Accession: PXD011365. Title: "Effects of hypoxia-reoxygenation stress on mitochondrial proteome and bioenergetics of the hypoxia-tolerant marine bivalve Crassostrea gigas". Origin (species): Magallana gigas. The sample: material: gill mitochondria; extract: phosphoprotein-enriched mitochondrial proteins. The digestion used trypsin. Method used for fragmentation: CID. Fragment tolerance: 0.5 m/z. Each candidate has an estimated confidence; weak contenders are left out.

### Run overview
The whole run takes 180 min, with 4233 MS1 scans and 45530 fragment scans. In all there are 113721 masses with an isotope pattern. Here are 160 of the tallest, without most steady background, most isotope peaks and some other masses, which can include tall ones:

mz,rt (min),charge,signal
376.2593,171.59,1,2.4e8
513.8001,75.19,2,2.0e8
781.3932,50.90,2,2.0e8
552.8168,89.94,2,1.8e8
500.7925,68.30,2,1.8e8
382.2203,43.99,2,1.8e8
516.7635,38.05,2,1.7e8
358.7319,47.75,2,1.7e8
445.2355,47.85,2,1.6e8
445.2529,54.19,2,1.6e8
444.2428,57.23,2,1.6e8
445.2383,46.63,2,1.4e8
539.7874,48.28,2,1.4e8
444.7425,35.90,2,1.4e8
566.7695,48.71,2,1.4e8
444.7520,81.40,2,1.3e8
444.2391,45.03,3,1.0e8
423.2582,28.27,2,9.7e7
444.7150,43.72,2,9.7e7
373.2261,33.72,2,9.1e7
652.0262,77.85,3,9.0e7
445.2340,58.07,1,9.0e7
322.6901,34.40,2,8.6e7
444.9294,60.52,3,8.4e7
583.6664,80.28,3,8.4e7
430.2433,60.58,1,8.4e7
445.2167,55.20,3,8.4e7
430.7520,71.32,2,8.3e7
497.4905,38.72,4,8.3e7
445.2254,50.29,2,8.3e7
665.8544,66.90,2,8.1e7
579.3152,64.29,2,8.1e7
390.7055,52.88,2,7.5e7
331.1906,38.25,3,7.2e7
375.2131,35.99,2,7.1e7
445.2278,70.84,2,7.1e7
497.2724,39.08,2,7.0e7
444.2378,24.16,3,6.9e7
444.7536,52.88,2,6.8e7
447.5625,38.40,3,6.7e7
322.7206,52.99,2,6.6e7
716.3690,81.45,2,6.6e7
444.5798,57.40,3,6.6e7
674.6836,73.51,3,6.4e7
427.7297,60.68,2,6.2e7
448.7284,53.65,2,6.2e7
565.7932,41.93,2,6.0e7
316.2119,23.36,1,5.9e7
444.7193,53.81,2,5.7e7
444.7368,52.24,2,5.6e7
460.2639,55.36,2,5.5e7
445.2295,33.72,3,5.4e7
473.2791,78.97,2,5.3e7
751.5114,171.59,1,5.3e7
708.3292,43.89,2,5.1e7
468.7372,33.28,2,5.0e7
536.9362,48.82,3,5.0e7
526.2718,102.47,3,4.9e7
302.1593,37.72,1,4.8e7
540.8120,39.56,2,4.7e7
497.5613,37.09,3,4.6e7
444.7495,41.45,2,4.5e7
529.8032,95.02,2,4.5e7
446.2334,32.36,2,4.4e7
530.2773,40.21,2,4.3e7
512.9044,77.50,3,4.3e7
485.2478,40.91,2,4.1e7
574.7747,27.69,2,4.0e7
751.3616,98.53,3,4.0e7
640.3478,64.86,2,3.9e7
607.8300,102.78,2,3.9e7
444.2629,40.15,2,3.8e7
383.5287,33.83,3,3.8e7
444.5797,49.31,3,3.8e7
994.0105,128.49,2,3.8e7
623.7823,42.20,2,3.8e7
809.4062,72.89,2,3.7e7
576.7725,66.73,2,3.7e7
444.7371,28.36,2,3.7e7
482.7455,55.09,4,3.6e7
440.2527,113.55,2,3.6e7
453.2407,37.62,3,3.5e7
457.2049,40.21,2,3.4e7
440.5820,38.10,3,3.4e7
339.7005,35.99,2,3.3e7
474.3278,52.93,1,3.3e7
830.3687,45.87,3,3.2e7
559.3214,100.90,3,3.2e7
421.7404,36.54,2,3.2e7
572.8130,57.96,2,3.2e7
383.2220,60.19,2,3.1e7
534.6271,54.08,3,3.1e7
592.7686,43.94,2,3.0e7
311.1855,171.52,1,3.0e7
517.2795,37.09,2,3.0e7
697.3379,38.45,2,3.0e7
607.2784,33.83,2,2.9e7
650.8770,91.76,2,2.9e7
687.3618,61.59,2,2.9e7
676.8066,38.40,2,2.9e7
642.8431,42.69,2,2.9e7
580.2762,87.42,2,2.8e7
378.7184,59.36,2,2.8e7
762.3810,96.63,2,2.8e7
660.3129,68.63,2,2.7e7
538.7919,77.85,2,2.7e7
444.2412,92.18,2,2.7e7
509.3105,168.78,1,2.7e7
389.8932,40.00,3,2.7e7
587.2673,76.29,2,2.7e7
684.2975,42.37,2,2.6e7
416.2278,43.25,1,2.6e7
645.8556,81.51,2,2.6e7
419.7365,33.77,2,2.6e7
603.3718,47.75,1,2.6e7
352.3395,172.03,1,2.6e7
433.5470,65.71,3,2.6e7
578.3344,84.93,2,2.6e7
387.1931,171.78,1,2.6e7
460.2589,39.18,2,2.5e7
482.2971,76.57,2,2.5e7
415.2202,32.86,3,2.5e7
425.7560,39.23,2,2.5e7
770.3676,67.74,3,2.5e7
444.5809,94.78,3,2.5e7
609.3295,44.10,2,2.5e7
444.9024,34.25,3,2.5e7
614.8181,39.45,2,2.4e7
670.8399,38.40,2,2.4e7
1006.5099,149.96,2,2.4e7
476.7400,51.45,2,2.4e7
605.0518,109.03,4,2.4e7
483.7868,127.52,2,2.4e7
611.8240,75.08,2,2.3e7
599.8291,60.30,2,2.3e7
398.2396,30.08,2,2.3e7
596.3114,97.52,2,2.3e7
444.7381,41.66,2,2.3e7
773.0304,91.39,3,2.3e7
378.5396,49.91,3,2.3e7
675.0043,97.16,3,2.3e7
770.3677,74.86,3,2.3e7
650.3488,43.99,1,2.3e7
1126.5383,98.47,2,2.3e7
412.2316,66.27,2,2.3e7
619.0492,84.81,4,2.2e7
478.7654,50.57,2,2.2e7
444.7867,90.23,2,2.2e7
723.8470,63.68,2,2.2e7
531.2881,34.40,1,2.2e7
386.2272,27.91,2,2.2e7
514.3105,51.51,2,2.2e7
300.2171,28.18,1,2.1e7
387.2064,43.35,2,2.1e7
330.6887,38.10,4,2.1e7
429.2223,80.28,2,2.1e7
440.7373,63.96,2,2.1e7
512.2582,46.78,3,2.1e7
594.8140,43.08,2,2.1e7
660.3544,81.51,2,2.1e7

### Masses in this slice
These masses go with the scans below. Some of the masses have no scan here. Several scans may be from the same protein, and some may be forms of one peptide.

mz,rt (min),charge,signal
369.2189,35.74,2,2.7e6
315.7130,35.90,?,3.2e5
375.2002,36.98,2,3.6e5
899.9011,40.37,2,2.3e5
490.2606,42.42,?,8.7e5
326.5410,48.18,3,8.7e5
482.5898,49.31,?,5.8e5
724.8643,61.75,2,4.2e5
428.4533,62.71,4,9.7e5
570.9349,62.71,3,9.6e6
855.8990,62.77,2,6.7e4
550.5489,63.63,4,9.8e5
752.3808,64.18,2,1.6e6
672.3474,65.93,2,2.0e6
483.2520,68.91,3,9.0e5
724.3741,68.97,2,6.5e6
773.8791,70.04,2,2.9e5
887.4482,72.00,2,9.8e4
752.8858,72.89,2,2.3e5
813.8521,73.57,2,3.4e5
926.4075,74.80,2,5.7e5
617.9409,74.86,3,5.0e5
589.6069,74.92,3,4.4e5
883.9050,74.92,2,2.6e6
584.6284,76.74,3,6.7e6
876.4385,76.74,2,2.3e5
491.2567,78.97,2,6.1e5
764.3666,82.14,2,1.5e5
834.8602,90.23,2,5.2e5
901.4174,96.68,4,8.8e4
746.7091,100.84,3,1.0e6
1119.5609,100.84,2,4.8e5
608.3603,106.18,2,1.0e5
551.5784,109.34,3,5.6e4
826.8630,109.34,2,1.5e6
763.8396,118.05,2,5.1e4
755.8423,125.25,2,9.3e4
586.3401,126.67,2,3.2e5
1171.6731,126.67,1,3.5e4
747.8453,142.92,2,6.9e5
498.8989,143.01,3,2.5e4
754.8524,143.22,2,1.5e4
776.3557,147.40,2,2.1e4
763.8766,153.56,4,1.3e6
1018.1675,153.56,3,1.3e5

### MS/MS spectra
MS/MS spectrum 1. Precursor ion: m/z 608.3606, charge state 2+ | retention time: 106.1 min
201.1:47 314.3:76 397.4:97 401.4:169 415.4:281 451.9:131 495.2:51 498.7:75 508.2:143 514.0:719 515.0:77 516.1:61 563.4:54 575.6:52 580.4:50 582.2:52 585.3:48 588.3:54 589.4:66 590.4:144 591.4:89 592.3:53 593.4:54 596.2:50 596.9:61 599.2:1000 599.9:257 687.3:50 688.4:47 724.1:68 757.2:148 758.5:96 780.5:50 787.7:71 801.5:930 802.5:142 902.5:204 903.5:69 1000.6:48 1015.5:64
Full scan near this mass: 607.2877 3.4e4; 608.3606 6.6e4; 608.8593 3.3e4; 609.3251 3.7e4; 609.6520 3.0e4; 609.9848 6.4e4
Peaks accounted for: 801.5 [y7], 401.4 [y7²⁺], 902.5 [y8], 451.9 [y8²⁺], 1015.5 [y9], 508.2 [y9²⁺], 201.1 [b2], 314.3 [b3], 415.4 [b4], 588.3 [y5-NH3], 687.3 [y6-NH3], 397.4 [b4-H2O], 593.4 [b6-H2O], 599.2 [precursor-H2O²⁺], 802.5 [y7 isotope], 903.5 [y8 isotope]
Match: SLLTPVIM[+15.9949]LGR
Conf.: very likely, 90%
Not ruled out: none close

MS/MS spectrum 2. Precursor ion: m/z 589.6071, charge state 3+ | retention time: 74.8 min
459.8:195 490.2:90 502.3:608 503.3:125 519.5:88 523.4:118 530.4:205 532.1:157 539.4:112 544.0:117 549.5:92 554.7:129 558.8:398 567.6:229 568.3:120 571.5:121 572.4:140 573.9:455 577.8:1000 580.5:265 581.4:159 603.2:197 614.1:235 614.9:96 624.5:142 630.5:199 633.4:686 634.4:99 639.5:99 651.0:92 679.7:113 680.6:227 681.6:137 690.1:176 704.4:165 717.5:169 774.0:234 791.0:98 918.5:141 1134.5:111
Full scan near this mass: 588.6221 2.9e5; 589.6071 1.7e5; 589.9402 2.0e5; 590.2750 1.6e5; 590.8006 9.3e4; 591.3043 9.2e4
Peaks accounted for: 502.3 [y4], 633.4 [y5], 704.4 [y6], 539.4 [y10²⁺], 639.5 [y12²⁺], 690.1 [y13²⁺], 490.2 [b5], 603.2 [b6], 1134.5 [b12], 530.4 [y10-H2O²⁺], 573.9 [y11-H2O²⁺], 774.0 [y15-H2O²⁺], 523.4 [b11-H2O²⁺], 558.8 [b12-H2O²⁺], 624.5 [b13-H2O²⁺], 503.3 [y4 isotope], 634.4 [y5 isotope]
Match: SDDATLSGSQTAMPVMR
Conf.: very likely, 90%
Not ruled out: none close

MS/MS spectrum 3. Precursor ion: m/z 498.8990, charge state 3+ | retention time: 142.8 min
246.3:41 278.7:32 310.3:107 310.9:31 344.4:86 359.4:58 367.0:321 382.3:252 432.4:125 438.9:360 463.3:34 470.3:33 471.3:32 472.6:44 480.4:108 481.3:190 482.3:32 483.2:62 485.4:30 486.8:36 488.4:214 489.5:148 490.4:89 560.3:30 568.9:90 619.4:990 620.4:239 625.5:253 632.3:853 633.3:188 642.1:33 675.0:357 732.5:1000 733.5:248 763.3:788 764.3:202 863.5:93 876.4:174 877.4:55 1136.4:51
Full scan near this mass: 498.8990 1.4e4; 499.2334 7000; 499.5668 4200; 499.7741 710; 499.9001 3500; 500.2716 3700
Peaks accounted for: 246.3 [y2], 359.4 [y3], 488.4 [y4], 619.4 [y5], 310.3 [y5²⁺], 732.5 [y6], 367.0 [y6²⁺], 863.5 [y7], 432.4 [y7²⁺], 642.1 [y11²⁺], 632.3 [b6], 763.3 [b7], 382.3 [b7²⁺], 876.4 [b8], 438.9 [b8²⁺], 1136.4 [b10], 625.5 [b11²⁺], 675.0 [b12²⁺], 470.3 [y4-H2O], 483.2 [b5-H2O], 568.9 [b10²⁺ or y9-H2O²⁺], 620.4 [y5 isotope], 633.3 [b6 isotope], 733.5 [y6 isotope], 764.3 [b7 isotope], 877.4 [b8 isotope]
Match: DPGAC[+57.0215]MMLMELVK
Conf.: near certain, 99%
Not ruled out: none close

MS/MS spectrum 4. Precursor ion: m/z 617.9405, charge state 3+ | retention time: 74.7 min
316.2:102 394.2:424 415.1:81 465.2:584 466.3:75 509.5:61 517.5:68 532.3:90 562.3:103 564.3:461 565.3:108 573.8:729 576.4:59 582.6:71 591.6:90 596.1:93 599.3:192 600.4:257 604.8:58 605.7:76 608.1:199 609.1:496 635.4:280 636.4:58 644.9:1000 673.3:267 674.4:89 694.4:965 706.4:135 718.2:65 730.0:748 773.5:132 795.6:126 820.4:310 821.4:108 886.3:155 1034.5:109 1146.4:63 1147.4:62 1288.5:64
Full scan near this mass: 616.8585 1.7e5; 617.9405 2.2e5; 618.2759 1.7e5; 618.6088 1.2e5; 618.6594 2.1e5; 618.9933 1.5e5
Peaks accounted for: 394.2 [y3], 465.2 [y4], 564.3 [y5], 635.4 [y6], 706.4 [y7], 605.7 [y11²⁺], 886.3 [b8], 509.5 [b9²⁺], 1146.4 [b10], 573.8 [b10²⁺], 609.1 [b11²⁺], 1288.5 [b12], 644.9 [b12²⁺], 694.4 [b13²⁺], 730.0 [b14²⁺], 773.5 [b15²⁺], 600.4 [b11-H2O²⁺], 466.3 [y4 isotope], 565.3 [y5 isotope], 636.4 [y6 isotope]
Match: VPESTQDEMEAAVASC[+57.0215]K
Conf.: very likely, 90%
Not ruled out: none close

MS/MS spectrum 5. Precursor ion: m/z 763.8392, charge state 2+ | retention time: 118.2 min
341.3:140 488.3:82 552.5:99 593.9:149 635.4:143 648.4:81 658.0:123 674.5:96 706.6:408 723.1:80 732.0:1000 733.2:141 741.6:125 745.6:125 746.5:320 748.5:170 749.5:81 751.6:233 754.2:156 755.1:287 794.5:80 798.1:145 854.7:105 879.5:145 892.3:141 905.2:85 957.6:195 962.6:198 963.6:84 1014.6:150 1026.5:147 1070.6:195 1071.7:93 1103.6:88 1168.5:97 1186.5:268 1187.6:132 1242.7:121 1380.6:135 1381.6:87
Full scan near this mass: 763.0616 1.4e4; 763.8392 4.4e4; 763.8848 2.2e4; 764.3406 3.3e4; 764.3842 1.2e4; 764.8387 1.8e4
Compared with scan 3, this peptide measures about 31.99 Da heavier. Recurring here: that scan's y4. Moved by the same mass, divided by the ion's charge: scan 3's b10 to 1168.5, y11²⁺ to 658.0.
Peaks accounted for: 488.3 [y4], 635.4 [y5], 748.5 [y6], 879.5 [y7], 1026.5 [y8], 1186.5 [y9], 593.9 [y9²⁺], 658.0 [y11²⁺], 706.6 [y12²⁺], 648.4 [b6], 892.3 [b8], 1168.5 [b10], 1380.6 [b12], 341.3 [b4 or y3-H2O], 755.1 [precursor-H2O²⁺], 749.5 [y6 isotope], 1187.6 [y9 isotope], 1381.6 [b12 isotope]
Match: DPGAC[+57.0215]M[+15.9949]MLM[+15.9949]ELVK
Conf.: near certain, 98%
Not ruled out: none close

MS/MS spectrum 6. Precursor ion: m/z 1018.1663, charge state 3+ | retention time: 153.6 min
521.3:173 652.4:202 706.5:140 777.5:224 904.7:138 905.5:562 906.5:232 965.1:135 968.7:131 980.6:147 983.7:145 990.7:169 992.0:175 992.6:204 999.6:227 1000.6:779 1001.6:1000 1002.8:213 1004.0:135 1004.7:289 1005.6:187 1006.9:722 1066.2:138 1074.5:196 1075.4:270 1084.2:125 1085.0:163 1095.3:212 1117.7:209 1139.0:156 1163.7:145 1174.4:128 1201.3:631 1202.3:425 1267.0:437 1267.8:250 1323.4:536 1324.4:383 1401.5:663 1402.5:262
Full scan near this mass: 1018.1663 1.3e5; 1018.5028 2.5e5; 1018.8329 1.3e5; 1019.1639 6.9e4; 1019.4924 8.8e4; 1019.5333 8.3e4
Peaks accounted for: 706.5 [y7], 777.5 [y8], 905.5 [y10], 1004.7 [y11], 1117.7 [y12], 1095.3 [y21²⁺], 1201.3 [y23²⁺], 1267.0 [y24²⁺], 1323.4 [y25²⁺], 1401.5 [y27²⁺], 980.6 [y28³⁺], 521.3 [b5], 652.4 [b6], 904.7 [b16²⁺], 968.7 [b17²⁺], 1074.5 [b19²⁺], 1139.0 [b21²⁺], 1174.4 [b22²⁺], 906.5 [y10 isotope], 1005.6 [y11 isotope]
Match: NHGVIMPDANKENC[+57.0215]LNQLVGAAFGAAGQR
Conf.: very likely, 90%
Not ruled out: none close

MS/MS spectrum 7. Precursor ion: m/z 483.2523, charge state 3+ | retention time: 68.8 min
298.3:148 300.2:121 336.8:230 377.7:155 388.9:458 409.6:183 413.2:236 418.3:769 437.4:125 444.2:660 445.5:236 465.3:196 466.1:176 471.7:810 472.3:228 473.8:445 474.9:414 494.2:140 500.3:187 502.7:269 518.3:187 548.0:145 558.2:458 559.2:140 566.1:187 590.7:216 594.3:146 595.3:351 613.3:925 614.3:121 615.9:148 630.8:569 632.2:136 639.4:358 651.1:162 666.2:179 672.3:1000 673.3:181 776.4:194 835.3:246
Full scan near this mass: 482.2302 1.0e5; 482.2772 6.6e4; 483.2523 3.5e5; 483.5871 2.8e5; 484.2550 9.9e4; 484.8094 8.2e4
Peaks accounted for: 444.2 [y4], 558.2 [y5], 672.3 [y6], 336.8 [y6²⁺], 835.3 [y7], 418.3 [y7²⁺], 518.3 [y9²⁺], 639.4 [y11²⁺], 300.2 [b3], 413.2 [b4], 500.3 [b5], 613.3 [b6], 776.4 [b7], 388.9 [b7²⁺], 502.7 [b9²⁺], 615.9 [b11²⁺], 298.3 [b6-H2O²⁺], 559.2 [y5 isotope], 614.3 [b6 isotope], 673.3 [y6 isotope]
Match: VAEISLYNNPEAK
Conf.: near certain, 99%
Not ruled out: none close

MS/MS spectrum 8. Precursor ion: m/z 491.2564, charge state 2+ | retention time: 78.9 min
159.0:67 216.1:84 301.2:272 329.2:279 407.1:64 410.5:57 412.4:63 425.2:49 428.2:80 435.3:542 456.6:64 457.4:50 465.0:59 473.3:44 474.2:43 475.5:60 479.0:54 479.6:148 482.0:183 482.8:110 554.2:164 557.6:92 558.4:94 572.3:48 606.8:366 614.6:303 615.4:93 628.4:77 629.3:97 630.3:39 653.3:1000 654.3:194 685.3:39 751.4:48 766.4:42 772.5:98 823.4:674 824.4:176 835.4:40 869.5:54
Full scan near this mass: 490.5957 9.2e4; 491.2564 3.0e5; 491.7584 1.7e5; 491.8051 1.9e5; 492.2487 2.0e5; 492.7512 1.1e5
Peaks accounted for: 425.2 [y3], 554.2 [y4], 653.3 [y5], 766.4 [y6], 823.4 [y7], 412.4 [y7²⁺], 159.0 [b2], 216.1 [b3], 329.2 [b4], 428.2 [b5], 835.4 [b8], 407.1 [y3-H2O], 482.0 [precursor-H2O²⁺], 654.3 [y5 isotope], 824.4 [y7 isotope]
Match: SAGIVEFMK
Conf.: near certain, 99%
Not ruled out: none close

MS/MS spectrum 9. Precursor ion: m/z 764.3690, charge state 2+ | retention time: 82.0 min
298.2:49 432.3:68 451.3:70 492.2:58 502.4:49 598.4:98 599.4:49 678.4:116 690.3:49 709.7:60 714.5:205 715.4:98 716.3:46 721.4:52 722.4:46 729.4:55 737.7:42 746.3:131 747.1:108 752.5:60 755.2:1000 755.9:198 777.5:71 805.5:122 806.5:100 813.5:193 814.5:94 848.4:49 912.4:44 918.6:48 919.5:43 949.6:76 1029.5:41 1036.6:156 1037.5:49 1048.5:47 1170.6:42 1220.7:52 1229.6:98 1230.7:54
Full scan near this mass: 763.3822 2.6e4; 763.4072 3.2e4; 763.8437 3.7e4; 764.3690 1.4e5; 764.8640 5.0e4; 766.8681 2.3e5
Peaks accounted for: 432.3 [y4], 678.4 [y6], 777.5 [y7], 949.6 [y9], 1036.6 [y10], 1220.7 [y12], 492.2 [b4], 755.2 [precursor-H2O²⁺], 1037.5 [y10 isotope]
Match: C[+57.0215]M[+15.9949]ALSTAVFVGEAR
Conf.: near certain, 99%
Not ruled out: none close

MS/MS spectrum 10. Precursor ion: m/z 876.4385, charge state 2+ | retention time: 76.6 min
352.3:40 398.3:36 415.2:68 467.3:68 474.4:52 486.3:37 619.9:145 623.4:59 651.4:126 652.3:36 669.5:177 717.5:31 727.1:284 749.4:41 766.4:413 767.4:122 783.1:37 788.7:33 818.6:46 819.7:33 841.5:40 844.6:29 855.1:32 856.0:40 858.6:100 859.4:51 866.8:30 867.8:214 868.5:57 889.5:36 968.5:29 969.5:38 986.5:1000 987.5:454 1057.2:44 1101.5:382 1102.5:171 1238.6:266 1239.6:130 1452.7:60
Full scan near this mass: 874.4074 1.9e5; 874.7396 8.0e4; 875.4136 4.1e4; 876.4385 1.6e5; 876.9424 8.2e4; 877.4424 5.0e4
Peaks accounted for: 474.4 [y4], 717.5 [y6], 818.6 [y7], 889.5 [y8], 986.5 [y9], 1101.5 [y10], 1238.6 [y11], 619.9 [y11²⁺], 669.5 [y12²⁺], 1452.7 [y13], 727.1 [y13²⁺], 415.2 [b3], 651.4 [b5], 766.4 [b6], 968.5 [y9-H2O], 969.5 [y9-NH3], 486.3 [a4], 623.4 [a5], 867.8 [precursor-H2O²⁺], 652.3 [b5 isotope], 767.4 [b6 isotope], 987.5 [y9 isotope], 1102.5 [y10 isotope], 1239.6 [y11 isotope]
Match: WIDVHDPATNEVVTR
Conf.: near certain, 99%
Not ruled out: none close

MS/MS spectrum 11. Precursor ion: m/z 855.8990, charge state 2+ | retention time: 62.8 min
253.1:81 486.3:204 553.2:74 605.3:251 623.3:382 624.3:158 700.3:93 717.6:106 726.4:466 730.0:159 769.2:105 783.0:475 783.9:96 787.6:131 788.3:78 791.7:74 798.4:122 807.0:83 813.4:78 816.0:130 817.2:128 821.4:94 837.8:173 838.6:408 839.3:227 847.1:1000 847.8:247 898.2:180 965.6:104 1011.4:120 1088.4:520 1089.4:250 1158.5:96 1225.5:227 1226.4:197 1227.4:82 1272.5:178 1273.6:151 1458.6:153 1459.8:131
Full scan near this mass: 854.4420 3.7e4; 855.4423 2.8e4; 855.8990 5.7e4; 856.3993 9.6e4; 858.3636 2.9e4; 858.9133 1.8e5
Peaks accounted for: 486.3 [y4], 623.3 [y5], 898.2 [y7], 1011.4 [y8], 1158.5 [y9], 1272.5 [y10], 1458.6 [y12], 730.0 [y12²⁺], 787.6 [y13²⁺], 253.1 [b2], 553.2 [b5], 700.3 [b6], 813.4 [b7], 1088.4 [b9], 1225.5 [b10], 726.4 [b12²⁺], 783.0 [b13²⁺], 605.3 [y5-H2O], 847.1 [precursor-H2O²⁺], 624.3 [y5 isotope], 1089.4 [b9 isotope], 1226.4 [b10 isotope], 1273.6 [y10 isotope], 1459.8 [y12 isotope]
Match: HDSVNFIC[+57.0215]DHPEIK
Conf.: near certain, 99%
Not ruled out: none close

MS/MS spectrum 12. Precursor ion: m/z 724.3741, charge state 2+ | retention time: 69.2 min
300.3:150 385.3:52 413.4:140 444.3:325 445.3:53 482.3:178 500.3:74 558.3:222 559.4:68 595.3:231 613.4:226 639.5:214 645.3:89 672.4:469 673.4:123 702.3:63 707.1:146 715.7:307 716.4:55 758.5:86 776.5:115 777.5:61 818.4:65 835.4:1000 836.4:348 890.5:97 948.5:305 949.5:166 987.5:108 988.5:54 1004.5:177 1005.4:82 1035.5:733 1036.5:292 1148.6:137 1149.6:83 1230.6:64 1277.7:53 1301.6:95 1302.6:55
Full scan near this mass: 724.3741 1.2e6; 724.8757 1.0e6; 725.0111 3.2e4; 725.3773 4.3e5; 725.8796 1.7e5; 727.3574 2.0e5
Same neutral mass as scan 7, in a different charge state and at about the same time. Recurring here: scan 7's b5, b6, b7, y4, y5, y6, y7 and y11²⁺.
Peaks accounted for: 444.3 [y4], 558.3 [y5], 672.4 [y6], 835.4 [y7], 948.5 [y8], 1035.5 [y9], 1148.6 [y10], 1277.7 [y11], 639.5 [y11²⁺], 300.3 [b3], 413.4 [b4], 500.3 [b5], 613.4 [b6], 776.5 [b7], 890.5 [b8], 1004.5 [b9], 1230.6 [b11], 1301.6 [b12], 818.4 [y7-NH3], 482.3 [b5-H2O], 595.3 [b6-H2O], 758.5 [b7-H2O], 987.5 [b9-NH3], 385.3 [a4], 715.7 [precursor-H2O²⁺], 445.3 [y4 isotope], 559.4 [y5 isotope], 673.4 [y6 isotope], 777.5 [b7 isotope], 836.4 [y7 isotope], 949.5 [y8 isotope], 988.5 [b9-NH3 isotope], 1005.4 [b9 isotope], 1036.5 [y9 isotope], 1149.6 [y10 isotope], 1302.6 [b12 isotope]
Match: VAEISLYNNPEAK
Conf.: near certain, 99%
Not ruled out: none close

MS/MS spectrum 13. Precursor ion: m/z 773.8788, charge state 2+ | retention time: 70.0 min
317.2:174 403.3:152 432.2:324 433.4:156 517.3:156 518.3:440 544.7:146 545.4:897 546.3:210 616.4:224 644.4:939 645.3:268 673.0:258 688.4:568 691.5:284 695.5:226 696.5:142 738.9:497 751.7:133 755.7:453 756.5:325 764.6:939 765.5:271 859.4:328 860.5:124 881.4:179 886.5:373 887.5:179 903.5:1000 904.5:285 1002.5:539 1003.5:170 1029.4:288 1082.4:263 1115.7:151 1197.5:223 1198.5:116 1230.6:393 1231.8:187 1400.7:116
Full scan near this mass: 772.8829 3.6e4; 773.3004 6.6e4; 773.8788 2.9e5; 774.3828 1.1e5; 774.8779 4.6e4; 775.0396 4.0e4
Peaks accounted for: 403.3 [y4], 518.3 [y5], 688.4 [y7], 903.5 [y9], 1002.5 [y10], 1115.7 [y11], 1230.6 [y12], 317.2 [b2], 432.2 [b3], 545.4 [b4], 644.4 [b5], 859.4 [b7], 1029.4 [b9], 1400.7 [b13], 886.5 [y9-NH3], 517.3 [a4], 764.6 [precursor-H2O²⁺], 546.3 [b4 isotope], 645.3 [b5 isotope], 860.5 [b7 isotope], 887.5 [y9-NH3 isotope], 904.5 [y9 isotope], 1003.5 [y10 isotope], 1231.8 [y12 isotope]
Match: [+57.0215]-VC[+57.0215]DLVQSGIDQGAK
Conf.: very likely, 85%
Not ruled out: none close

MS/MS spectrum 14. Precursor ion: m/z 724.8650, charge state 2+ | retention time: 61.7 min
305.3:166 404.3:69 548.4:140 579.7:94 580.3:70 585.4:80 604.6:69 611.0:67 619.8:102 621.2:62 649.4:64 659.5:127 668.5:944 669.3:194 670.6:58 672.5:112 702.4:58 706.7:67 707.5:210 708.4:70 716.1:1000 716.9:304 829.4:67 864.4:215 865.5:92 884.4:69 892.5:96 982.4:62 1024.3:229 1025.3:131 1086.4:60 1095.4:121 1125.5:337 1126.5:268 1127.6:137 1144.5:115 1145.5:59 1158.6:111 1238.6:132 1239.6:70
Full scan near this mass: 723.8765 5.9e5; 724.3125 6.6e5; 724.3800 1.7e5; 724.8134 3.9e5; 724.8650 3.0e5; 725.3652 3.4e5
Peaks accounted for: 305.3 [y3], 404.3 [y4], 649.4 [y6], 864.4 [y8], 1024.3 [y9], 1125.5 [y10], 1238.6 [y11], 619.8 [y11²⁺], 668.5 [y12²⁺], 585.4 [b5], 672.5 [b6], 1144.5 [b10], 611.0 [y11-H2O²⁺], 659.5 [y12-H2O²⁺], 716.1 [precursor-H2O²⁺], 865.5 [y8 isotope], 1025.3 [y9 isotope], 1145.5 [b10 isotope], 1239.6 [y11 isotope]
Match: LPLTC[+57.0215]SQNMVTGK
Conf.: near certain, 99%
Not ruled out: none close

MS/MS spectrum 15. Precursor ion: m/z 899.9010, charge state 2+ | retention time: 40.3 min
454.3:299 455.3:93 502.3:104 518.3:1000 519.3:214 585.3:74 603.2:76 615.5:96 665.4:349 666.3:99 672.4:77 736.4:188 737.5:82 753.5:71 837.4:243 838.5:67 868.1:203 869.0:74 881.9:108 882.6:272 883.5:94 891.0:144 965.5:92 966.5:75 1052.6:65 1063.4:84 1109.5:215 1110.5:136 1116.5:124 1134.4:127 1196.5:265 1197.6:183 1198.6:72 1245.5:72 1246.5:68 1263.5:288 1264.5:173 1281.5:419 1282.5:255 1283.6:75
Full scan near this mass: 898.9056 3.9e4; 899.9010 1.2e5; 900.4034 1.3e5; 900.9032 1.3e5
Against scan 2, this peptide measures about 31.99 Da heavier. Recurring here: scan 2's b6 and b12. Moved by the same mass: that scan's y5 to 665.4, y6 to 736.4.
Peaks accounted for: 518.3 [y4], 665.4 [y5], 736.4 [y6], 837.4 [y7], 965.5 [y8], 1052.6 [y9], 1109.5 [y10], 1196.5 [y11], 603.2 [b6], 1063.4 [b11], 1134.4 [b12], 1281.5 [b13], 585.3 [b6-H2O], 672.4 [b7-H2O], 1116.5 [b12-H2O], 1263.5 [b13-H2O], 891.0 [precursor-H2O²⁺], 519.3 [y4 isotope], 666.3 [y5 isotope], 737.5 [y6 isotope], 838.5 [y7 isotope], 1110.5 [y10 isotope], 1197.6 [y11 isotope], 1282.5 [b13 isotope]
Match: SDDATLSGSQTAM[+15.9949]PVM[+15.9949]R
Conf.: near certain, 99%
Not ruled out: none close

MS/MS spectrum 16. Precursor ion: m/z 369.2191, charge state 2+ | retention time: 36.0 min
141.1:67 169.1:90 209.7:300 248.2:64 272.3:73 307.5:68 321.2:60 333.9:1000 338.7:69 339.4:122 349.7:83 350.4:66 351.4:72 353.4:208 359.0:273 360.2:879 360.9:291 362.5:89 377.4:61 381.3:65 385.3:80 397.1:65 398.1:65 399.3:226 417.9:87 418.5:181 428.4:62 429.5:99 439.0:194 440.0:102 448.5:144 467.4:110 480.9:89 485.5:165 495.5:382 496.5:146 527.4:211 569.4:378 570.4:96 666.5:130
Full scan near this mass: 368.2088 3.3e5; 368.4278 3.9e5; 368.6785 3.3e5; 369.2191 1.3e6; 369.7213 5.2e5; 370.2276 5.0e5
Peaks accounted for: 272.3 [y2], 385.3 [y3], 569.4 [y5], 666.5 [y6], 333.9 [y6²⁺], 169.1 [b2], 353.4 [b4], 248.2 [b3-H2O], 141.1 [a2], 360.2 [precursor-H2O²⁺], 570.4 [y5 isotope]
Match: APPSLPR
Conf.: very likely, 85%
Not ruled out: none close

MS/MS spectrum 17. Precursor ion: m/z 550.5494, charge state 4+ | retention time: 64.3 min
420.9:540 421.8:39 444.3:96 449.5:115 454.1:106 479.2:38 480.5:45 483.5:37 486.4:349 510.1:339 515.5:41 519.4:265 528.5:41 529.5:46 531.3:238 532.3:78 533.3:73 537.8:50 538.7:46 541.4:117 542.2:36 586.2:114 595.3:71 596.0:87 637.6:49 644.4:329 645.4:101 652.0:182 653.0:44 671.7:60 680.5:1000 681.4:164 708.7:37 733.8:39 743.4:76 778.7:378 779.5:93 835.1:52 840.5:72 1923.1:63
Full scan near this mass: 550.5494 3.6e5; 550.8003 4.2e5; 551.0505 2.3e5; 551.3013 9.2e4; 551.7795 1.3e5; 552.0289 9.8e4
Peaks accounted for: 444.3 [y4], 531.3 [y5], 644.4 [y6], 743.4 [y7], 840.5 [y8], 420.9 [y8²⁺], 449.5 [y9²⁺], 537.8 [b11²⁺], 595.3 [b12²⁺], 652.0 [b13²⁺], 680.5 [b14²⁺], 454.1 [b14³⁺], 486.4 [b15³⁺], 778.7 [b16²⁺], 519.4 [b16³⁺], 835.1 [b17²⁺], 586.2 [b18³⁺ or b12-H2O²⁺], 532.3 [y5 isotope], 645.4 [y6 isotope]
Match: LKVNAGHEPGADLGPVISPEAK
Conf.: very likely, 90%
Not ruled out: none close

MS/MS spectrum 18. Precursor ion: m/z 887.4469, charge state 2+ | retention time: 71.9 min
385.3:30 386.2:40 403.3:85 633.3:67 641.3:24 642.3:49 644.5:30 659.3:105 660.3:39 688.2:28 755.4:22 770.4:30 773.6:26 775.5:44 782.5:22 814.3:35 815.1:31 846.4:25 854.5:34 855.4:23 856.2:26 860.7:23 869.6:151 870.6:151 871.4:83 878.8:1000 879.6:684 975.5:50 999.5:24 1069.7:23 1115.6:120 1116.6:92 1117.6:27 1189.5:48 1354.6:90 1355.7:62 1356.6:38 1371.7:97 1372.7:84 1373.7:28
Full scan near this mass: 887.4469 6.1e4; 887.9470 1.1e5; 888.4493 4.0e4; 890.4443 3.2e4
Against scan 13, this peptide measures about 227.14 Da heavier. Shared peaks include that scan's y4, y7 and y11. Shifted by that mass: that scan's b3 to 659.3 (b5 here), b5 to 871.4 (b7 here).
Peaks accounted for: 403.3 [y4], 688.2 [y7], 775.5 [y8], 1115.6 [y11], 659.3 [b5], 871.4 [b7], 999.5 [b8], 1371.7 [b12], 385.3 [y4-H2O], 386.2 [y4-NH3], 641.3 [b5-H2O], 642.3 [b5-NH3], 755.4 [b6-NH3], 854.5 [b7-NH3], 1354.6 [b12-NH3], 878.8 [precursor-H2O²⁺], 660.3 [b5 isotope], 855.4 [b7-NH3 isotope], 1116.6 [y11 isotope], 1355.7 [b12-NH3 isotope]
Match: QRVC[+57.0215]DLVQSGIDQGAK
Conf.: very likely, 90%
Not ruled out: none close

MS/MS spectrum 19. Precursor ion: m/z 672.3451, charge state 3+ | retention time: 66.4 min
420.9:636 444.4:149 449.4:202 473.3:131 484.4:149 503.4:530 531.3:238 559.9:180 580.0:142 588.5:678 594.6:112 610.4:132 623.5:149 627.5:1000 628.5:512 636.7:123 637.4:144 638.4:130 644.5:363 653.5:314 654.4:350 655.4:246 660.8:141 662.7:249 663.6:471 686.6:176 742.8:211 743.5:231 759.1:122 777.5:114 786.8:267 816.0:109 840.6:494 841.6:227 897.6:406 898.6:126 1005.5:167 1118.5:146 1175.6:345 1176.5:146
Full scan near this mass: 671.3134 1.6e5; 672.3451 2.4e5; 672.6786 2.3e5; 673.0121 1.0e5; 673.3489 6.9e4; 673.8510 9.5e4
Peaks accounted for: 444.4 [y4], 531.3 [y5], 644.5 [y6], 743.5 [y7], 840.6 [y8], 420.9 [y8²⁺], 897.6 [y9], 449.4 [y9²⁺], 627.5 [y13²⁺], 1005.5 [b10], 503.4 [b10²⁺], 1118.5 [b11], 559.9 [b11²⁺], 1175.6 [b12], 588.5 [b12²⁺], 636.7 [b13²⁺], 686.6 [b14²⁺], 742.8 [b15²⁺], 786.8 [b16²⁺], 777.5 [b16-H2O²⁺], 841.6 [y8 isotope], 898.6 [y9 isotope], 1176.5 [b12 isotope]
Match: [+57.0215]-VNAGHEPGADLGPVISPEAK
Conf.: long shot, 35%
Not ruled out: none close

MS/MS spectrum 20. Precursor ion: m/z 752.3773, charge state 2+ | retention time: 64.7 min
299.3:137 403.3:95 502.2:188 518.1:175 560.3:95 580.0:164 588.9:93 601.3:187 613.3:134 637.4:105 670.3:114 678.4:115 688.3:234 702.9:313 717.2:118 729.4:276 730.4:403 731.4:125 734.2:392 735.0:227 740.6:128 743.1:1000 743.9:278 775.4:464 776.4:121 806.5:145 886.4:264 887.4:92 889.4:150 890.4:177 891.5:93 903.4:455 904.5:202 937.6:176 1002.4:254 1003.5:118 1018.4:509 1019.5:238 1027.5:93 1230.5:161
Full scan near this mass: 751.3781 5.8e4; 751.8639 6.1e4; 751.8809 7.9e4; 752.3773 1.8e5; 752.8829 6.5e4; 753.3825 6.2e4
Relative to scan 13, the neutral mass is about 43.00 Da lighter. The peaks in common include scan 13's y4, y5, y7, y9, y10 and y12. Moved by the same mass: scan 13's b4 to 502.2, b5 to 601.3.
Peaks accounted for: 403.3 [y4], 518.1 [y5], 688.3 [y7], 775.4 [y8], 903.4 [y9], 1002.4 [y10], 1230.5 [y12], 702.9 [y13²⁺], 502.2 [b4], 601.3 [b5], 729.4 [b6], 613.3 [y6-H2O], 670.3 [y7-H2O], 886.4 [y9-NH3], 743.1 [precursor-H2O²⁺], 776.4 [y8 isotope], 887.4 [y9-NH3 isotope], 904.5 [y9 isotope], 1003.5 [y10 isotope]
Match: VC[+71.0371]DLVQSGIDQGAK
Conf.: very likely, 90%
Not ruled out: none close

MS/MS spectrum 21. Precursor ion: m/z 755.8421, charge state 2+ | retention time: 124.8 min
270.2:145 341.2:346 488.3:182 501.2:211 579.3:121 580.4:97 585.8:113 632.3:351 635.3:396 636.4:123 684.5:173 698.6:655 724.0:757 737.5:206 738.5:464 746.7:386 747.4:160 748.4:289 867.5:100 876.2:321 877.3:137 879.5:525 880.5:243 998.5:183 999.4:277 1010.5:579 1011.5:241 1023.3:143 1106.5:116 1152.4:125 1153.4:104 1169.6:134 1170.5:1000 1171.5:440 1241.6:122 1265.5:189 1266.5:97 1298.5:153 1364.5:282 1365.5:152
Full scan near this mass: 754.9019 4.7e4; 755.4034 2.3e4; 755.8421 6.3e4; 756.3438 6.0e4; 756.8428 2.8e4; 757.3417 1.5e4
Compared with scan 5, this peptide measures about 15.99 Da lighter. The peaks in common include scan 5's y4, y5, y6 and y7. Shifted by that mass: that scan's b6 to 632.3, b8 to 876.2, b10 to 1152.4, b12 to 1364.5, y8 to 1010.5.
Peaks accounted for: 488.3 [y4], 635.3 [y5], 748.4 [y6], 879.5 [y7], 1010.5 [y8], 1170.5 [y9], 585.8 [y9²⁺], 1241.6 [y10], 1298.5 [y11], 698.6 [y12²⁺], 270.2 [b3], 501.2 [b5], 632.3 [b6], 876.2 [b8], 1023.3 [b9], 1152.4 [b10], 1265.5 [b11], 1364.5 [b12], 341.2 [b4 or y3-H2O], 746.7 [precursor-H2O²⁺], 636.4 [y5 isotope], 877.3 [b8 isotope], 880.5 [y7 isotope], 1011.5 [y8 isotope], 1153.4 [b10 isotope], 1171.5 [y9 isotope], 1266.5 [b11 isotope], 1365.5 [b12 isotope]
Match: DPGAC[+57.0215]MMLM[+15.9949]ELVK
Conf.: near certain, 99%
Not ruled out: none close

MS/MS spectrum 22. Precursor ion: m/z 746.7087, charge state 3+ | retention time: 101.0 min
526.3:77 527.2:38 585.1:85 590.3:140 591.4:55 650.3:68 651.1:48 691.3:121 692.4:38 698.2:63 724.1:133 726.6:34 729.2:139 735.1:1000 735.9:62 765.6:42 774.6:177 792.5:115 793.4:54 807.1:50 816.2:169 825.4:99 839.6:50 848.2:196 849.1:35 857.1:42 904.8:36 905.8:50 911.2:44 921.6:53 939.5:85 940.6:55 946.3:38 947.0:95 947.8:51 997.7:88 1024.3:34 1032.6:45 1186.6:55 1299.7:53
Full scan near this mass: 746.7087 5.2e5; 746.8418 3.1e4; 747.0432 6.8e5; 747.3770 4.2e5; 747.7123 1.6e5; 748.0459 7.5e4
Peaks accounted for: 590.3 [y6], 691.3 [y7], 792.5 [y8], 939.5 [y9], 857.1 [y17²⁺], 526.3 [b5], 1186.6 [b12], 1299.7 [b13], 650.3 [b13²⁺], 724.1 [b14²⁺], 774.6 [b15²⁺], 911.2 [b18²⁺], 1032.6 [b21²⁺], 921.6 [y9-H2O], 848.2 [y17-H2O²⁺], 585.1 [b12-H2O²⁺], 816.2 [b16-H2O²⁺], 825.4 [b8-H2O or b16²⁺], 591.4 [y6 isotope], 692.4 [y7 isotope], 793.4 [y8 isotope], 940.6 [y9 isotope]
Match: LINANPYGNGTAIFTTN[+0.9840]GATAR
Conf.: very likely, 85%
Not ruled out: none close

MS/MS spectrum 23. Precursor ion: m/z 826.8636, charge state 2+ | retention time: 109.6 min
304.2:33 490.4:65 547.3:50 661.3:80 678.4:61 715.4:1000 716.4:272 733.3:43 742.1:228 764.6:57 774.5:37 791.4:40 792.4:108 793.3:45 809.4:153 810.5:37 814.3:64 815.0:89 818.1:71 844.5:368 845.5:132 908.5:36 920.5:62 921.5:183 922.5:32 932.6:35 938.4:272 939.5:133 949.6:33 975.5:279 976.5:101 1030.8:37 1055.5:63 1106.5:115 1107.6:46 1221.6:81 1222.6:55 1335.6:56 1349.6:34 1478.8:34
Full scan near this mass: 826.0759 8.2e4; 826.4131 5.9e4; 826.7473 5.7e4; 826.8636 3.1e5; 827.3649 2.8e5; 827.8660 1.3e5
Peaks accounted for: 304.2 [y2], 490.4 [y3], 715.4 [y5], 844.5 [y6], 975.5 [y7], 1106.5 [y8], 1221.6 [y9], 1335.6 [y10], 742.1 [y11²⁺], 547.3 [b5], 678.4 [b6], 809.4 [b7], 938.4 [b8], 1349.6 [b11], 1478.8 [b12], 661.3 [b6-NH3], 791.4 [b7-H2O], 792.4 [b7-NH3], 920.5 [b8-H2O], 921.5 [b8-NH3], 818.1 [precursor-H2O²⁺], 716.4 [y5 isotope], 793.3 [b7-NH3 isotope], 810.5 [b7 isotope], 845.5 [y6 isotope], 922.5 [b8-NH3 isotope], 939.5 [b8 isotope], 976.5 [y7 isotope], 1107.6 [y8 isotope], 1222.6 [y9 isotope]
Match: VAFNDMMEPQWER
Conf.: near certain, 99%
Not ruled out: none close

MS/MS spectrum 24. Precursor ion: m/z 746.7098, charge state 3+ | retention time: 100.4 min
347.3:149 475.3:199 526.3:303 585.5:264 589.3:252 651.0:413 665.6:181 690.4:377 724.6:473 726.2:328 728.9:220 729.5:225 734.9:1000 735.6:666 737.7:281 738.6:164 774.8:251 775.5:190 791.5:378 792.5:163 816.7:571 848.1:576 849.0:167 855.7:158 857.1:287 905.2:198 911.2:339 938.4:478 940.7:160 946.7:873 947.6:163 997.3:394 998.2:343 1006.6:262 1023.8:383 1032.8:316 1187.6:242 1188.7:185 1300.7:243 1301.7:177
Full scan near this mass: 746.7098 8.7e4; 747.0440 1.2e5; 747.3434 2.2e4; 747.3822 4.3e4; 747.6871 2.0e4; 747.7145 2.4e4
Same precursor as scan 22. A modification may sit on another residue here, which would move the fragments between the two sites. Recurring here: that scan's b5, b14²⁺, b15²⁺, b18²⁺, b21²⁺ and y17²⁺.
Peaks accounted for: 347.3 [y3], 475.3 [y5], 589.3 [y6], 690.4 [y7], 791.5 [y8], 938.4 [y9], 857.1 [y17²⁺], 1006.6 [y20²⁺], 526.3 [b5], 1187.6 [b12], 1300.7 [b13], 651.0 [b13²⁺], 724.6 [b14²⁺], 774.8 [b15²⁺], 911.2 [b18²⁺], 946.7 [b19²⁺], 997.3 [b20²⁺], 1032.8 [b21²⁺], 905.2 [y18-H2O²⁺], 940.7 [y19-H2O²⁺], 585.5 [b12-H2O²⁺], 816.7 [b16-H2O²⁺], 1023.8 [b21-H2O²⁺], 792.5 [y8 isotope], 1188.7 [b12 isotope], 1301.7 [b13 isotope]
Match: LINANPYGN[+0.9840]GTAIFTTNGATAR
Conf.: likely, 70%
Not ruled out: LIN[+0.9840]ANPYGNGTAIFTTNGATAR (long shot, 10%); LINAN[+0.9840]PYGNGTAIFTTNGATAR (long shot, 10%)

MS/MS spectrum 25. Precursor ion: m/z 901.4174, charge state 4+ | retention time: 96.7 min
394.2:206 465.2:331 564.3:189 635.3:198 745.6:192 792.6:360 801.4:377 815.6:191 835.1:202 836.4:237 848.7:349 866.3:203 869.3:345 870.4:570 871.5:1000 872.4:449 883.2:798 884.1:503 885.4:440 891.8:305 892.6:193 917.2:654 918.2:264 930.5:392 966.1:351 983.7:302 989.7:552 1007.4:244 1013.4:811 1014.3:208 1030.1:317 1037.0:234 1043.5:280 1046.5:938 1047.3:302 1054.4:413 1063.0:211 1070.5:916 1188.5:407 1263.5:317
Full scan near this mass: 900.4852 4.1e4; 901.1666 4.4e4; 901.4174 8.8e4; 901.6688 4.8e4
Peaks accounted for: 394.2 [y3], 465.2 [y4], 564.3 [y5], 635.3 [y6], 836.4 [y15²⁺], 1063.0 [y19²⁺], 966.1 [b17²⁺], 1188.5 [b21²⁺], 1070.5 [b29³⁺], 1030.1 [y28³⁺ or b18²⁺]
Match: WIDVHDPATN[+0.9840]EVVTRVPESTQDEM[+15.9949]EAAVASC[+57.0215]K picked at isotope +1
Conf.: likely, 70%
Not ruled out: WIDVHDPATNEVVTRVPESTQ[+0.9840]DEM[+15.9949]EAAVASC[+57.0215]K picked at isotope +1 (long shot, 10%); WIDVHDPATNEVVTRVPESTQDEM[+15.9949]EAAVASC[+57.0215]K picked at isotope +2 (long shot, 5%)

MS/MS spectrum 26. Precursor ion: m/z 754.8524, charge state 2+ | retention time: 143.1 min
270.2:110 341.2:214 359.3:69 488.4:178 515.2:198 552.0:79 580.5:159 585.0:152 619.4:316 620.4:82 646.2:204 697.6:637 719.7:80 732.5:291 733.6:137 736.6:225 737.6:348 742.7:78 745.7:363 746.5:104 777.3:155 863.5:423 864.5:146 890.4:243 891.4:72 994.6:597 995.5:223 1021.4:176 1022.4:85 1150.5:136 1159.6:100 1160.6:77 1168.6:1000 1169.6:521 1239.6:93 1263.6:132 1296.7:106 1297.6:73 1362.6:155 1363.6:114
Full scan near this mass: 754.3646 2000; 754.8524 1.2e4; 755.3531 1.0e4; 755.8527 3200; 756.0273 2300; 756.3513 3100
Compared with scan 3, this peptide measures about 14.02 Da heavier. Shared peaks include that scan's y3, y4, y5, y6 and y7. Moved by the same mass: scan 3's b6 to 646.2, b7 to 777.3, b8 to 890.4, b10 to 1150.5.
Peaks accounted for: 359.3 [y3], 488.4 [y4], 619.4 [y5], 732.5 [y6], 863.5 [y7], 994.6 [y8], 1168.6 [y9], 585.0 [y9²⁺], 1239.6 [y10], 1296.7 [y11], 697.6 [y12²⁺], 270.2 [b3], 341.2 [b4], 515.2 [b5], 646.2 [b6], 777.3 [b7], 890.4 [b8], 1021.4 [b9], 1150.5 [b10], 1263.6 [b11], 1362.6 [b12], 745.7 [precursor-H2O²⁺], 620.4 [y5 isotope], 733.6 [y6 isotope], 864.5 [y7 isotope], 891.4 [b8 isotope], 995.5 [y8 isotope], 1022.4 [b9 isotope], 1169.6 [y9 isotope], 1297.6 [y11 isotope], 1363.6 [b12 isotope]
Match: DPGAC[+71.0371]MMLMELVK
Conf.: very likely, 90%
Not ruled out: none close

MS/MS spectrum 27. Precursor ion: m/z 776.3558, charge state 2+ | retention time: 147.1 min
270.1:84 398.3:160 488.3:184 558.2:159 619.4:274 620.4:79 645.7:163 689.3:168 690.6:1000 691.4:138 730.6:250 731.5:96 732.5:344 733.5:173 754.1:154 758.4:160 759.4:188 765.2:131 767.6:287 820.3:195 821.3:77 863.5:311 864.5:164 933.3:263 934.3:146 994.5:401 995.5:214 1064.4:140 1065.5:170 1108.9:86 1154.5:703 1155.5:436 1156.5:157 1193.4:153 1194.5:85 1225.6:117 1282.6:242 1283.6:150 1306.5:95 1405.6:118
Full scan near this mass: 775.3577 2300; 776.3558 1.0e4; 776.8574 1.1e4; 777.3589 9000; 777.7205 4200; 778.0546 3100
Relative to scan 3, the neutral mass is about 57.02 Da heavier. Shared peaks include that scan's y4, y5, y6 and y7. Shifted by that mass: that scan's b6 to 689.3, b7 to 820.3, b8 to 933.3, b10 to 1193.4.
Peaks accounted for: 488.3 [y4], 619.4 [y5], 732.5 [y6], 863.5 [y7], 994.5 [y8], 1154.5 [y9], 1225.6 [y10], 1282.6 [y11], 690.6 [y12²⁺], 270.1 [b2], 398.3 [b4], 558.2 [b5], 689.3 [b6], 820.3 [b7], 933.3 [b8], 1064.4 [b9], 1193.4 [b10], 1306.5 [b11], 1405.6 [b12], 767.6 [precursor-H2O²⁺], 620.4 [y5 isotope], 733.5 [y6 isotope], 821.3 [b7 isotope], 864.5 [y7 isotope], 934.3 [b8 isotope], 995.5 [y8 isotope], 1155.5 [y9 isotope], 1194.5 [b10 isotope], 1283.6 [y11 isotope]
Match: [+57.0215]-DPGAC[+57.0215]MMLMELVK
Conf.: very likely, 90%
Not ruled out: none close

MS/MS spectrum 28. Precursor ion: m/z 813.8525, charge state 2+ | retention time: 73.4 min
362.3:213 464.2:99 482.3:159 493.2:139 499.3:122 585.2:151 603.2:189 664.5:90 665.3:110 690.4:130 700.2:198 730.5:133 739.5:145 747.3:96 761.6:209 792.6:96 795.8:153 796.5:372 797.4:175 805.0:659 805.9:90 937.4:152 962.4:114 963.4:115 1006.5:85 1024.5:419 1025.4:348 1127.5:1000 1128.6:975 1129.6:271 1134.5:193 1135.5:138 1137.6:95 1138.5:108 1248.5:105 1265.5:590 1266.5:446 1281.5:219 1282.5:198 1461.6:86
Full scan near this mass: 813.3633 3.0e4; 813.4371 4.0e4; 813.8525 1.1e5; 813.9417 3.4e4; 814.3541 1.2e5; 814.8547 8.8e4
Against scan 15, the neutral mass is about 172.10 Da lighter. Recurring here: that scan's b6 and b12. Shifted by that mass: that scan's y5 to 493.2 (y4 here), y7 to 665.3 (y6 here), y10 to 937.4 (y9 here), y11 to 1024.5 (y10 here).
Peaks accounted for: 362.3 [y3], 493.2 [y4], 665.3 [y6], 937.4 [y9], 1024.5 [y10], 603.2 [b6], 690.4 [b7], 747.3 [b8], 962.4 [b10], 1134.5 [b12], 1265.5 [b13], 1461.6 [b15], 585.2 [b6-H2O], 1248.5 [b13-NH3], 805.0 [precursor-H2O²⁺], 1025.4 [y10 isotope], 1135.5 [b12 isotope], 1266.5 [b13 isotope]
Match: SDDATLSGSQTAMPVM[+15.9949]
Conf.: very likely, 95%
Not ruled out: none close

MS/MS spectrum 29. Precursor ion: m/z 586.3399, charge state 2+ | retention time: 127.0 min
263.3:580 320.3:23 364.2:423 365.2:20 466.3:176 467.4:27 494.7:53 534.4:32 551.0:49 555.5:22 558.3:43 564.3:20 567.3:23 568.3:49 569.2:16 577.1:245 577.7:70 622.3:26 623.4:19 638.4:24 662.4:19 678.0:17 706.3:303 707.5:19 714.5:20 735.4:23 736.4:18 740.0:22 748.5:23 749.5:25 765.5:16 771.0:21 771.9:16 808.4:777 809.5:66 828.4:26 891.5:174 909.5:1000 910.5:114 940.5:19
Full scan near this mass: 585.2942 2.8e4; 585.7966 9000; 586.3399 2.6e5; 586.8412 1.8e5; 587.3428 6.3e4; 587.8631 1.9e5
Peaks accounted for: 263.3 [y2], 364.2 [y3], 534.4 [y5], 706.3 [y7], 466.3 [b5], 567.3 [b6], 638.4 [b7], 808.4 [b9], 909.5 [b10], 891.5 [b10-H2O], 577.1 [precursor-H2O²⁺], 365.2 [y3 isotope], 467.4 [b5 isotope], 707.5 [y7 isotope], 809.5 [b9 isotope], 910.5 [b10 isotope]
Match: VPLGVTAGITPF
Conf.: very likely, 85%
Not ruled out: none close

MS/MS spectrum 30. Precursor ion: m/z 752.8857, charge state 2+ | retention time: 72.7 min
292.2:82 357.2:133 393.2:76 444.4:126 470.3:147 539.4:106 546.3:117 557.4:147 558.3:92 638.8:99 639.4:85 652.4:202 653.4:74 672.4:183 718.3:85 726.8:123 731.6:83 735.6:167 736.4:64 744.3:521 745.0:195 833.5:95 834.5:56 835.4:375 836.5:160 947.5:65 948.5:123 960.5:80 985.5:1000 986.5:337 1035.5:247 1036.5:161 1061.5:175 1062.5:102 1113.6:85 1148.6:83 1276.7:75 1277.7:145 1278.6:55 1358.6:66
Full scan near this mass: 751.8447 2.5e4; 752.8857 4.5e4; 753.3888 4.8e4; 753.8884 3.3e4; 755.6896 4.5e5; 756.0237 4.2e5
Against scan 7, this peptide measures about 57.02 Da heavier. Shared peaks include that scan's y4, y5, y6, y7 and y11²⁺. Shifted by that mass: scan 7's b3 to 357.2, b4 to 470.3, b5 to 557.4, b7 to 833.5.
Peaks accounted for: 444.4 [y4], 558.3 [y5], 672.4 [y6], 835.4 [y7], 948.5 [y8], 1035.5 [y9], 1148.6 [y10], 1277.7 [y11], 639.4 [y11²⁺], 357.2 [b3], 470.3 [b4], 557.4 [b5], 833.5 [b7], 947.5 [b8], 1061.5 [b9], 1358.6 [b12], 539.4 [b5-H2O], 652.4 [b6-H2O], 744.3 [precursor-H2O²⁺], 834.5 [b7 isotope], 836.5 [y7 isotope], 1036.5 [y9 isotope], 1062.5 [b9 isotope], 1278.6 [y11 isotope]
Match: [+57.0215]-VAEISLYNNPEAK
Conf.: likely, 70%
Not ruled out: none close

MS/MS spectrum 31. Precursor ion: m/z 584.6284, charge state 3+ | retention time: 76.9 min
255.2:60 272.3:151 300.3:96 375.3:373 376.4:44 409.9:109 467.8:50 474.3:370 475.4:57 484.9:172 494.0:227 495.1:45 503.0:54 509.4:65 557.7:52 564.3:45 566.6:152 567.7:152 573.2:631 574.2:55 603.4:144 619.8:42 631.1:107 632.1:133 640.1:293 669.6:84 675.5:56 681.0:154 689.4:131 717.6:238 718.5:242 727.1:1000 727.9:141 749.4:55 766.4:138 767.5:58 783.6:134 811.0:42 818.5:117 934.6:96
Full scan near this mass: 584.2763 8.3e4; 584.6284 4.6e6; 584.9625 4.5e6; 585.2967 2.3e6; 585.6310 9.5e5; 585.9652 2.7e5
The same neutral mass as scan 10, at another charge and at about the same time. The peaks in common include scan 10's b6, y4, y6, y7, y11²⁺, y12²⁺ and y13²⁺.
Peaks accounted for: 375.3 [y3], 474.3 [y4], 603.4 [y5], 717.6 [y6], 818.5 [y7], 409.9 [y7²⁺], 494.0 [y9²⁺], 619.8 [y11²⁺], 669.6 [y12²⁺], 727.1 [y13²⁺], 783.6 [y14²⁺], 300.3 [b2], 766.4 [b6], 934.6 [b8], 467.8 [b8²⁺], 640.1 [b11²⁺], 689.4 [b12²⁺], 509.4 [b9-H2O²⁺], 566.6 [b10-H2O²⁺], 631.1 [b11-H2O²⁺], 272.3 [a2], 484.9 [y9-H2O²⁺ or y13³⁺], 376.4 [y3 isotope], 475.4 [y4 isotope], 767.5 [b6 isotope]
Match: WIDVHDPATNEVVTR
Conf.: near certain, 99%
Not ruled out: none close

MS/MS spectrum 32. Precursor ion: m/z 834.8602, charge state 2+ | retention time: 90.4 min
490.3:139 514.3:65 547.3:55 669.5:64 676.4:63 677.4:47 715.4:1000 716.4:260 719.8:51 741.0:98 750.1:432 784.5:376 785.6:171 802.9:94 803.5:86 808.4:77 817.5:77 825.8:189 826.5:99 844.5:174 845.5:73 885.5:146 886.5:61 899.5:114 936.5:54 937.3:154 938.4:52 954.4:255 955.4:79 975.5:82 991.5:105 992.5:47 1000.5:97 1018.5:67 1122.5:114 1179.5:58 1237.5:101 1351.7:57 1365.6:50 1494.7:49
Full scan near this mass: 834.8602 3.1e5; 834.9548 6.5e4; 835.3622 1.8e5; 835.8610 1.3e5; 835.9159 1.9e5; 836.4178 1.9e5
Against scan 23, this peptide measures about 15.99 Da heavier. The peaks in common include that scan's b5, y3, y5, y6 and y7. Moved by the same mass: that scan's b8 to 954.4, b11 to 1365.6, b12 to 1494.7, y8 to 1122.5, y9 to 1237.5.
Peaks accounted for: 490.3 [y3], 715.4 [y5], 844.5 [y6], 975.5 [y7], 1122.5 [y8], 1237.5 [y9], 1351.7 [y10], 750.1 [y11²⁺], 547.3 [b5], 954.4 [b8], 1179.5 [b10], 1365.6 [b11], 1494.7 [b12], 741.0 [y11-H2O²⁺], 808.4 [b7-NH3], 936.5 [b8-H2O], 937.3 [b8-NH3], 825.8 [precursor-H2O²⁺], 716.4 [y5 isotope], 845.5 [y6 isotope], 938.4 [b8-NH3 isotope], 955.4 [b8 isotope]
Match: VAFNDM[+15.9949]MEPQWER
Conf.: likely, 65%
Not ruled out: VAFNDMM[+15.9949]EPQWER (long shot, 35%)

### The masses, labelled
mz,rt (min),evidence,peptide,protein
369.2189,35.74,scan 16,APPSLPR,Neurabin-1 (A0A8W8KQD3)
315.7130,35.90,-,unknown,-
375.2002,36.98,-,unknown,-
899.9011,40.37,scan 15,SDDATLSGSQTAM[+15.9949]PVM[+15.9949]R,methylmalonate-semialdehyde dehydrogenase (CoA acylating) (K1R252)
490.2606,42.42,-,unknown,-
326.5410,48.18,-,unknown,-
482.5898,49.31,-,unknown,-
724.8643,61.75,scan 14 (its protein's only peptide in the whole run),LPLTC[+57.0215]SQNMVTGK,"39S ribosomal protein L33, mitochondrial (K1Q4Q1) (rests on one peptide)"
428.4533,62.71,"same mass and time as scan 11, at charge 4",HDSVNFIC[+57.0215]DHPEIK,methylmalonate-semialdehyde dehydrogenase (CoA acylating) (K1R252)
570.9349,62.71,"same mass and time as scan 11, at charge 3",HDSVNFIC[+57.0215]DHPEIK,methylmalonate-semialdehyde dehydrogenase (CoA acylating) (K1R252)
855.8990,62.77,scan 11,HDSVNFIC[+57.0215]DHPEIK,methylmalonate-semialdehyde dehydrogenase (CoA acylating) (K1R252)
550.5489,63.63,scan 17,LKVNAGHEPGADLGPVISPEAK,methylmalonate-semialdehyde dehydrogenase (CoA acylating) (K1R252)
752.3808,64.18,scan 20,VC[+71.0371]DLVQSGIDQGAK,methylmalonate-semialdehyde dehydrogenase (CoA acylating) (K1R252)
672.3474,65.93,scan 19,[+57.0215]-VNAGHEPGADLGPVISPEAK (only a guess),"methylmalonate-semialdehyde dehydrogenase (CoA acylating) (K1R252), if the peptide is right"
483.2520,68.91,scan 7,VAEISLYNNPEAK,MICOS complex subunit (A0A8W8L7J2)
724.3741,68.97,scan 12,VAEISLYNNPEAK,MICOS complex subunit (A0A8W8L7J2)
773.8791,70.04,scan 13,[+57.0215]-VC[+57.0215]DLVQSGIDQGAK,methylmalonate-semialdehyde dehydrogenase (CoA acylating) (K1R252)
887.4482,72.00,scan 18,QRVC[+57.0215]DLVQSGIDQGAK,methylmalonate-semialdehyde dehydrogenase (CoA acylating) (K1R252)
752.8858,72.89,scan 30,[+57.0215]-VAEISLYNNPEAK (uncertain),"MICOS complex subunit (A0A8W8L7J2), if the peptide is right"
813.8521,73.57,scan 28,SDDATLSGSQTAMPVM[+15.9949],methylmalonate-semialdehyde dehydrogenase (CoA acylating) (K1R252)
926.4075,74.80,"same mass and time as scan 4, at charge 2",VPESTQDEMEAAVASC[+57.0215]K,methylmalonate-semialdehyde dehydrogenase (CoA acylating) (K1R252)
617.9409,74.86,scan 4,VPESTQDEMEAAVASC[+57.0215]K,methylmalonate-semialdehyde dehydrogenase (CoA acylating) (K1R252)
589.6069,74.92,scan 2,SDDATLSGSQTAMPVMR,methylmalonate-semialdehyde dehydrogenase (CoA acylating) (K1R252)
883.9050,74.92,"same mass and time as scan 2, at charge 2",SDDATLSGSQTAMPVMR,methylmalonate-semialdehyde dehydrogenase (CoA acylating) (K1R252)
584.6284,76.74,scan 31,WIDVHDPATNEVVTR,methylmalonate-semialdehyde dehydrogenase (CoA acylating) (K1R252)
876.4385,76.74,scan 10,WIDVHDPATNEVVTR,methylmalonate-semialdehyde dehydrogenase (CoA acylating) (K1R252)
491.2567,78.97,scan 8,SAGIVEFMK,Sulfhydryl light chain (A0A8W8KB97)
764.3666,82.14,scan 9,C[+57.0215]M[+15.9949]ALSTAVFVGEAR,methylmalonate-semialdehyde dehydrogenase (CoA acylating) (K1R252)
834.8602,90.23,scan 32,VAFNDM[+15.9949]MEPQWER (site uncertain),MICOS complex subunit (A0A8W8L7J2)
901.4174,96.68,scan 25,WIDVHDPATN[+0.9840]EVVTRVPESTQDEM[+15.9949]EAAVASC[+57.0215]K picked at isotope +1 (uncertain),methylmalonate-semialdehyde dehydrogenase (CoA acylating) (K1R252)
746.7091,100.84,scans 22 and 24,LINANPYGNGTAIFTTN[+0.9840]GATAR,methylmalonate-semialdehyde dehydrogenase (CoA acylating) (K1R252)
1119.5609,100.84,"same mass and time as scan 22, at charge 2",LINANPYGNGTAIFTTN[+0.9840]GATAR,methylmalonate-semialdehyde dehydrogenase (CoA acylating) (K1R252)
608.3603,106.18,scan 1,SLLTPVIM[+15.9949]LGR,Sulfhydryl light chain (A0A8W8KB97)
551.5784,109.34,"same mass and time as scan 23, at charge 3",VAFNDMMEPQWER,MICOS complex subunit (A0A8W8L7J2)
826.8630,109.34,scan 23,VAFNDMMEPQWER,MICOS complex subunit (A0A8W8L7J2)
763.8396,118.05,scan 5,DPGAC[+57.0215]M[+15.9949]MLM[+15.9949]ELVK,methylmalonate-semialdehyde dehydrogenase (CoA acylating) (K1R252)
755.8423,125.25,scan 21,DPGAC[+57.0215]MMLM[+15.9949]ELVK,methylmalonate-semialdehyde dehydrogenase (CoA acylating) (K1R252)
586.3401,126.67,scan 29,VPLGVTAGITPF,methylmalonate-semialdehyde dehydrogenase (CoA acylating) (K1R252)
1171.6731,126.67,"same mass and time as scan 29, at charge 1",VPLGVTAGITPF,methylmalonate-semialdehyde dehydrogenase (CoA acylating) (K1R252)
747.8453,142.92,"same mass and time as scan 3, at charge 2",DPGAC[+57.0215]MMLMELVK,methylmalonate-semialdehyde dehydrogenase (CoA acylating) (K1R252)
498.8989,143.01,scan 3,DPGAC[+57.0215]MMLMELVK,methylmalonate-semialdehyde dehydrogenase (CoA acylating) (K1R252)
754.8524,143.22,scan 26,DPGAC[+71.0371]MMLMELVK,methylmalonate-semialdehyde dehydrogenase (CoA acylating) (K1R252)
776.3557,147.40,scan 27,[+57.0215]-DPGAC[+57.0215]MMLMELVK,methylmalonate-semialdehyde dehydrogenase (CoA acylating) (K1R252)
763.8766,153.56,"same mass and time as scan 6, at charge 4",NHGVIMPDANKENC[+57.0215]LNQLVGAAFGAAGQR,methylmalonate-semialdehyde dehydrogenase (CoA acylating) (K1R252)
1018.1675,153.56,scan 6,NHGVIMPDANKENC[+57.0215]LNQLVGAAFGAAGQR,methylmalonate-semialdehyde dehydrogenase (CoA acylating) (K1R252)

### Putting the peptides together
- Scans 1 and 8: 2 peptides of Sulfhydryl light chain (A0A8W8KB97, Magallana gigas). These scans cover residues 84-94 and 319-327 of its 495 residues.
- Scans 2, 3, 4, 5, 6, 9, 10, 11, 13, 15, 17, 18, 20, 21, 22, 24, 25, 26, 27, 28, 29 and 31: 14 peptides of methylmalonate-semialdehyde dehydrogenase (CoA acylating) (CGI_10016140, K1R252, Magallana gigas). These scans cover residues 47-78, 165-176, 205-217, 233-246, 279-321, 334-371, 428-449 and 509-525 of its 525 residues. Scan 19 may belong here too.
- Scans 7, 12, 23 and 32: 2 peptides of MICOS complex subunit (A0A8W8L7J2, Magallana gigas). These scans cover residues 48-60 and 82-94 of its 194 residues. Scan 30 may belong here too.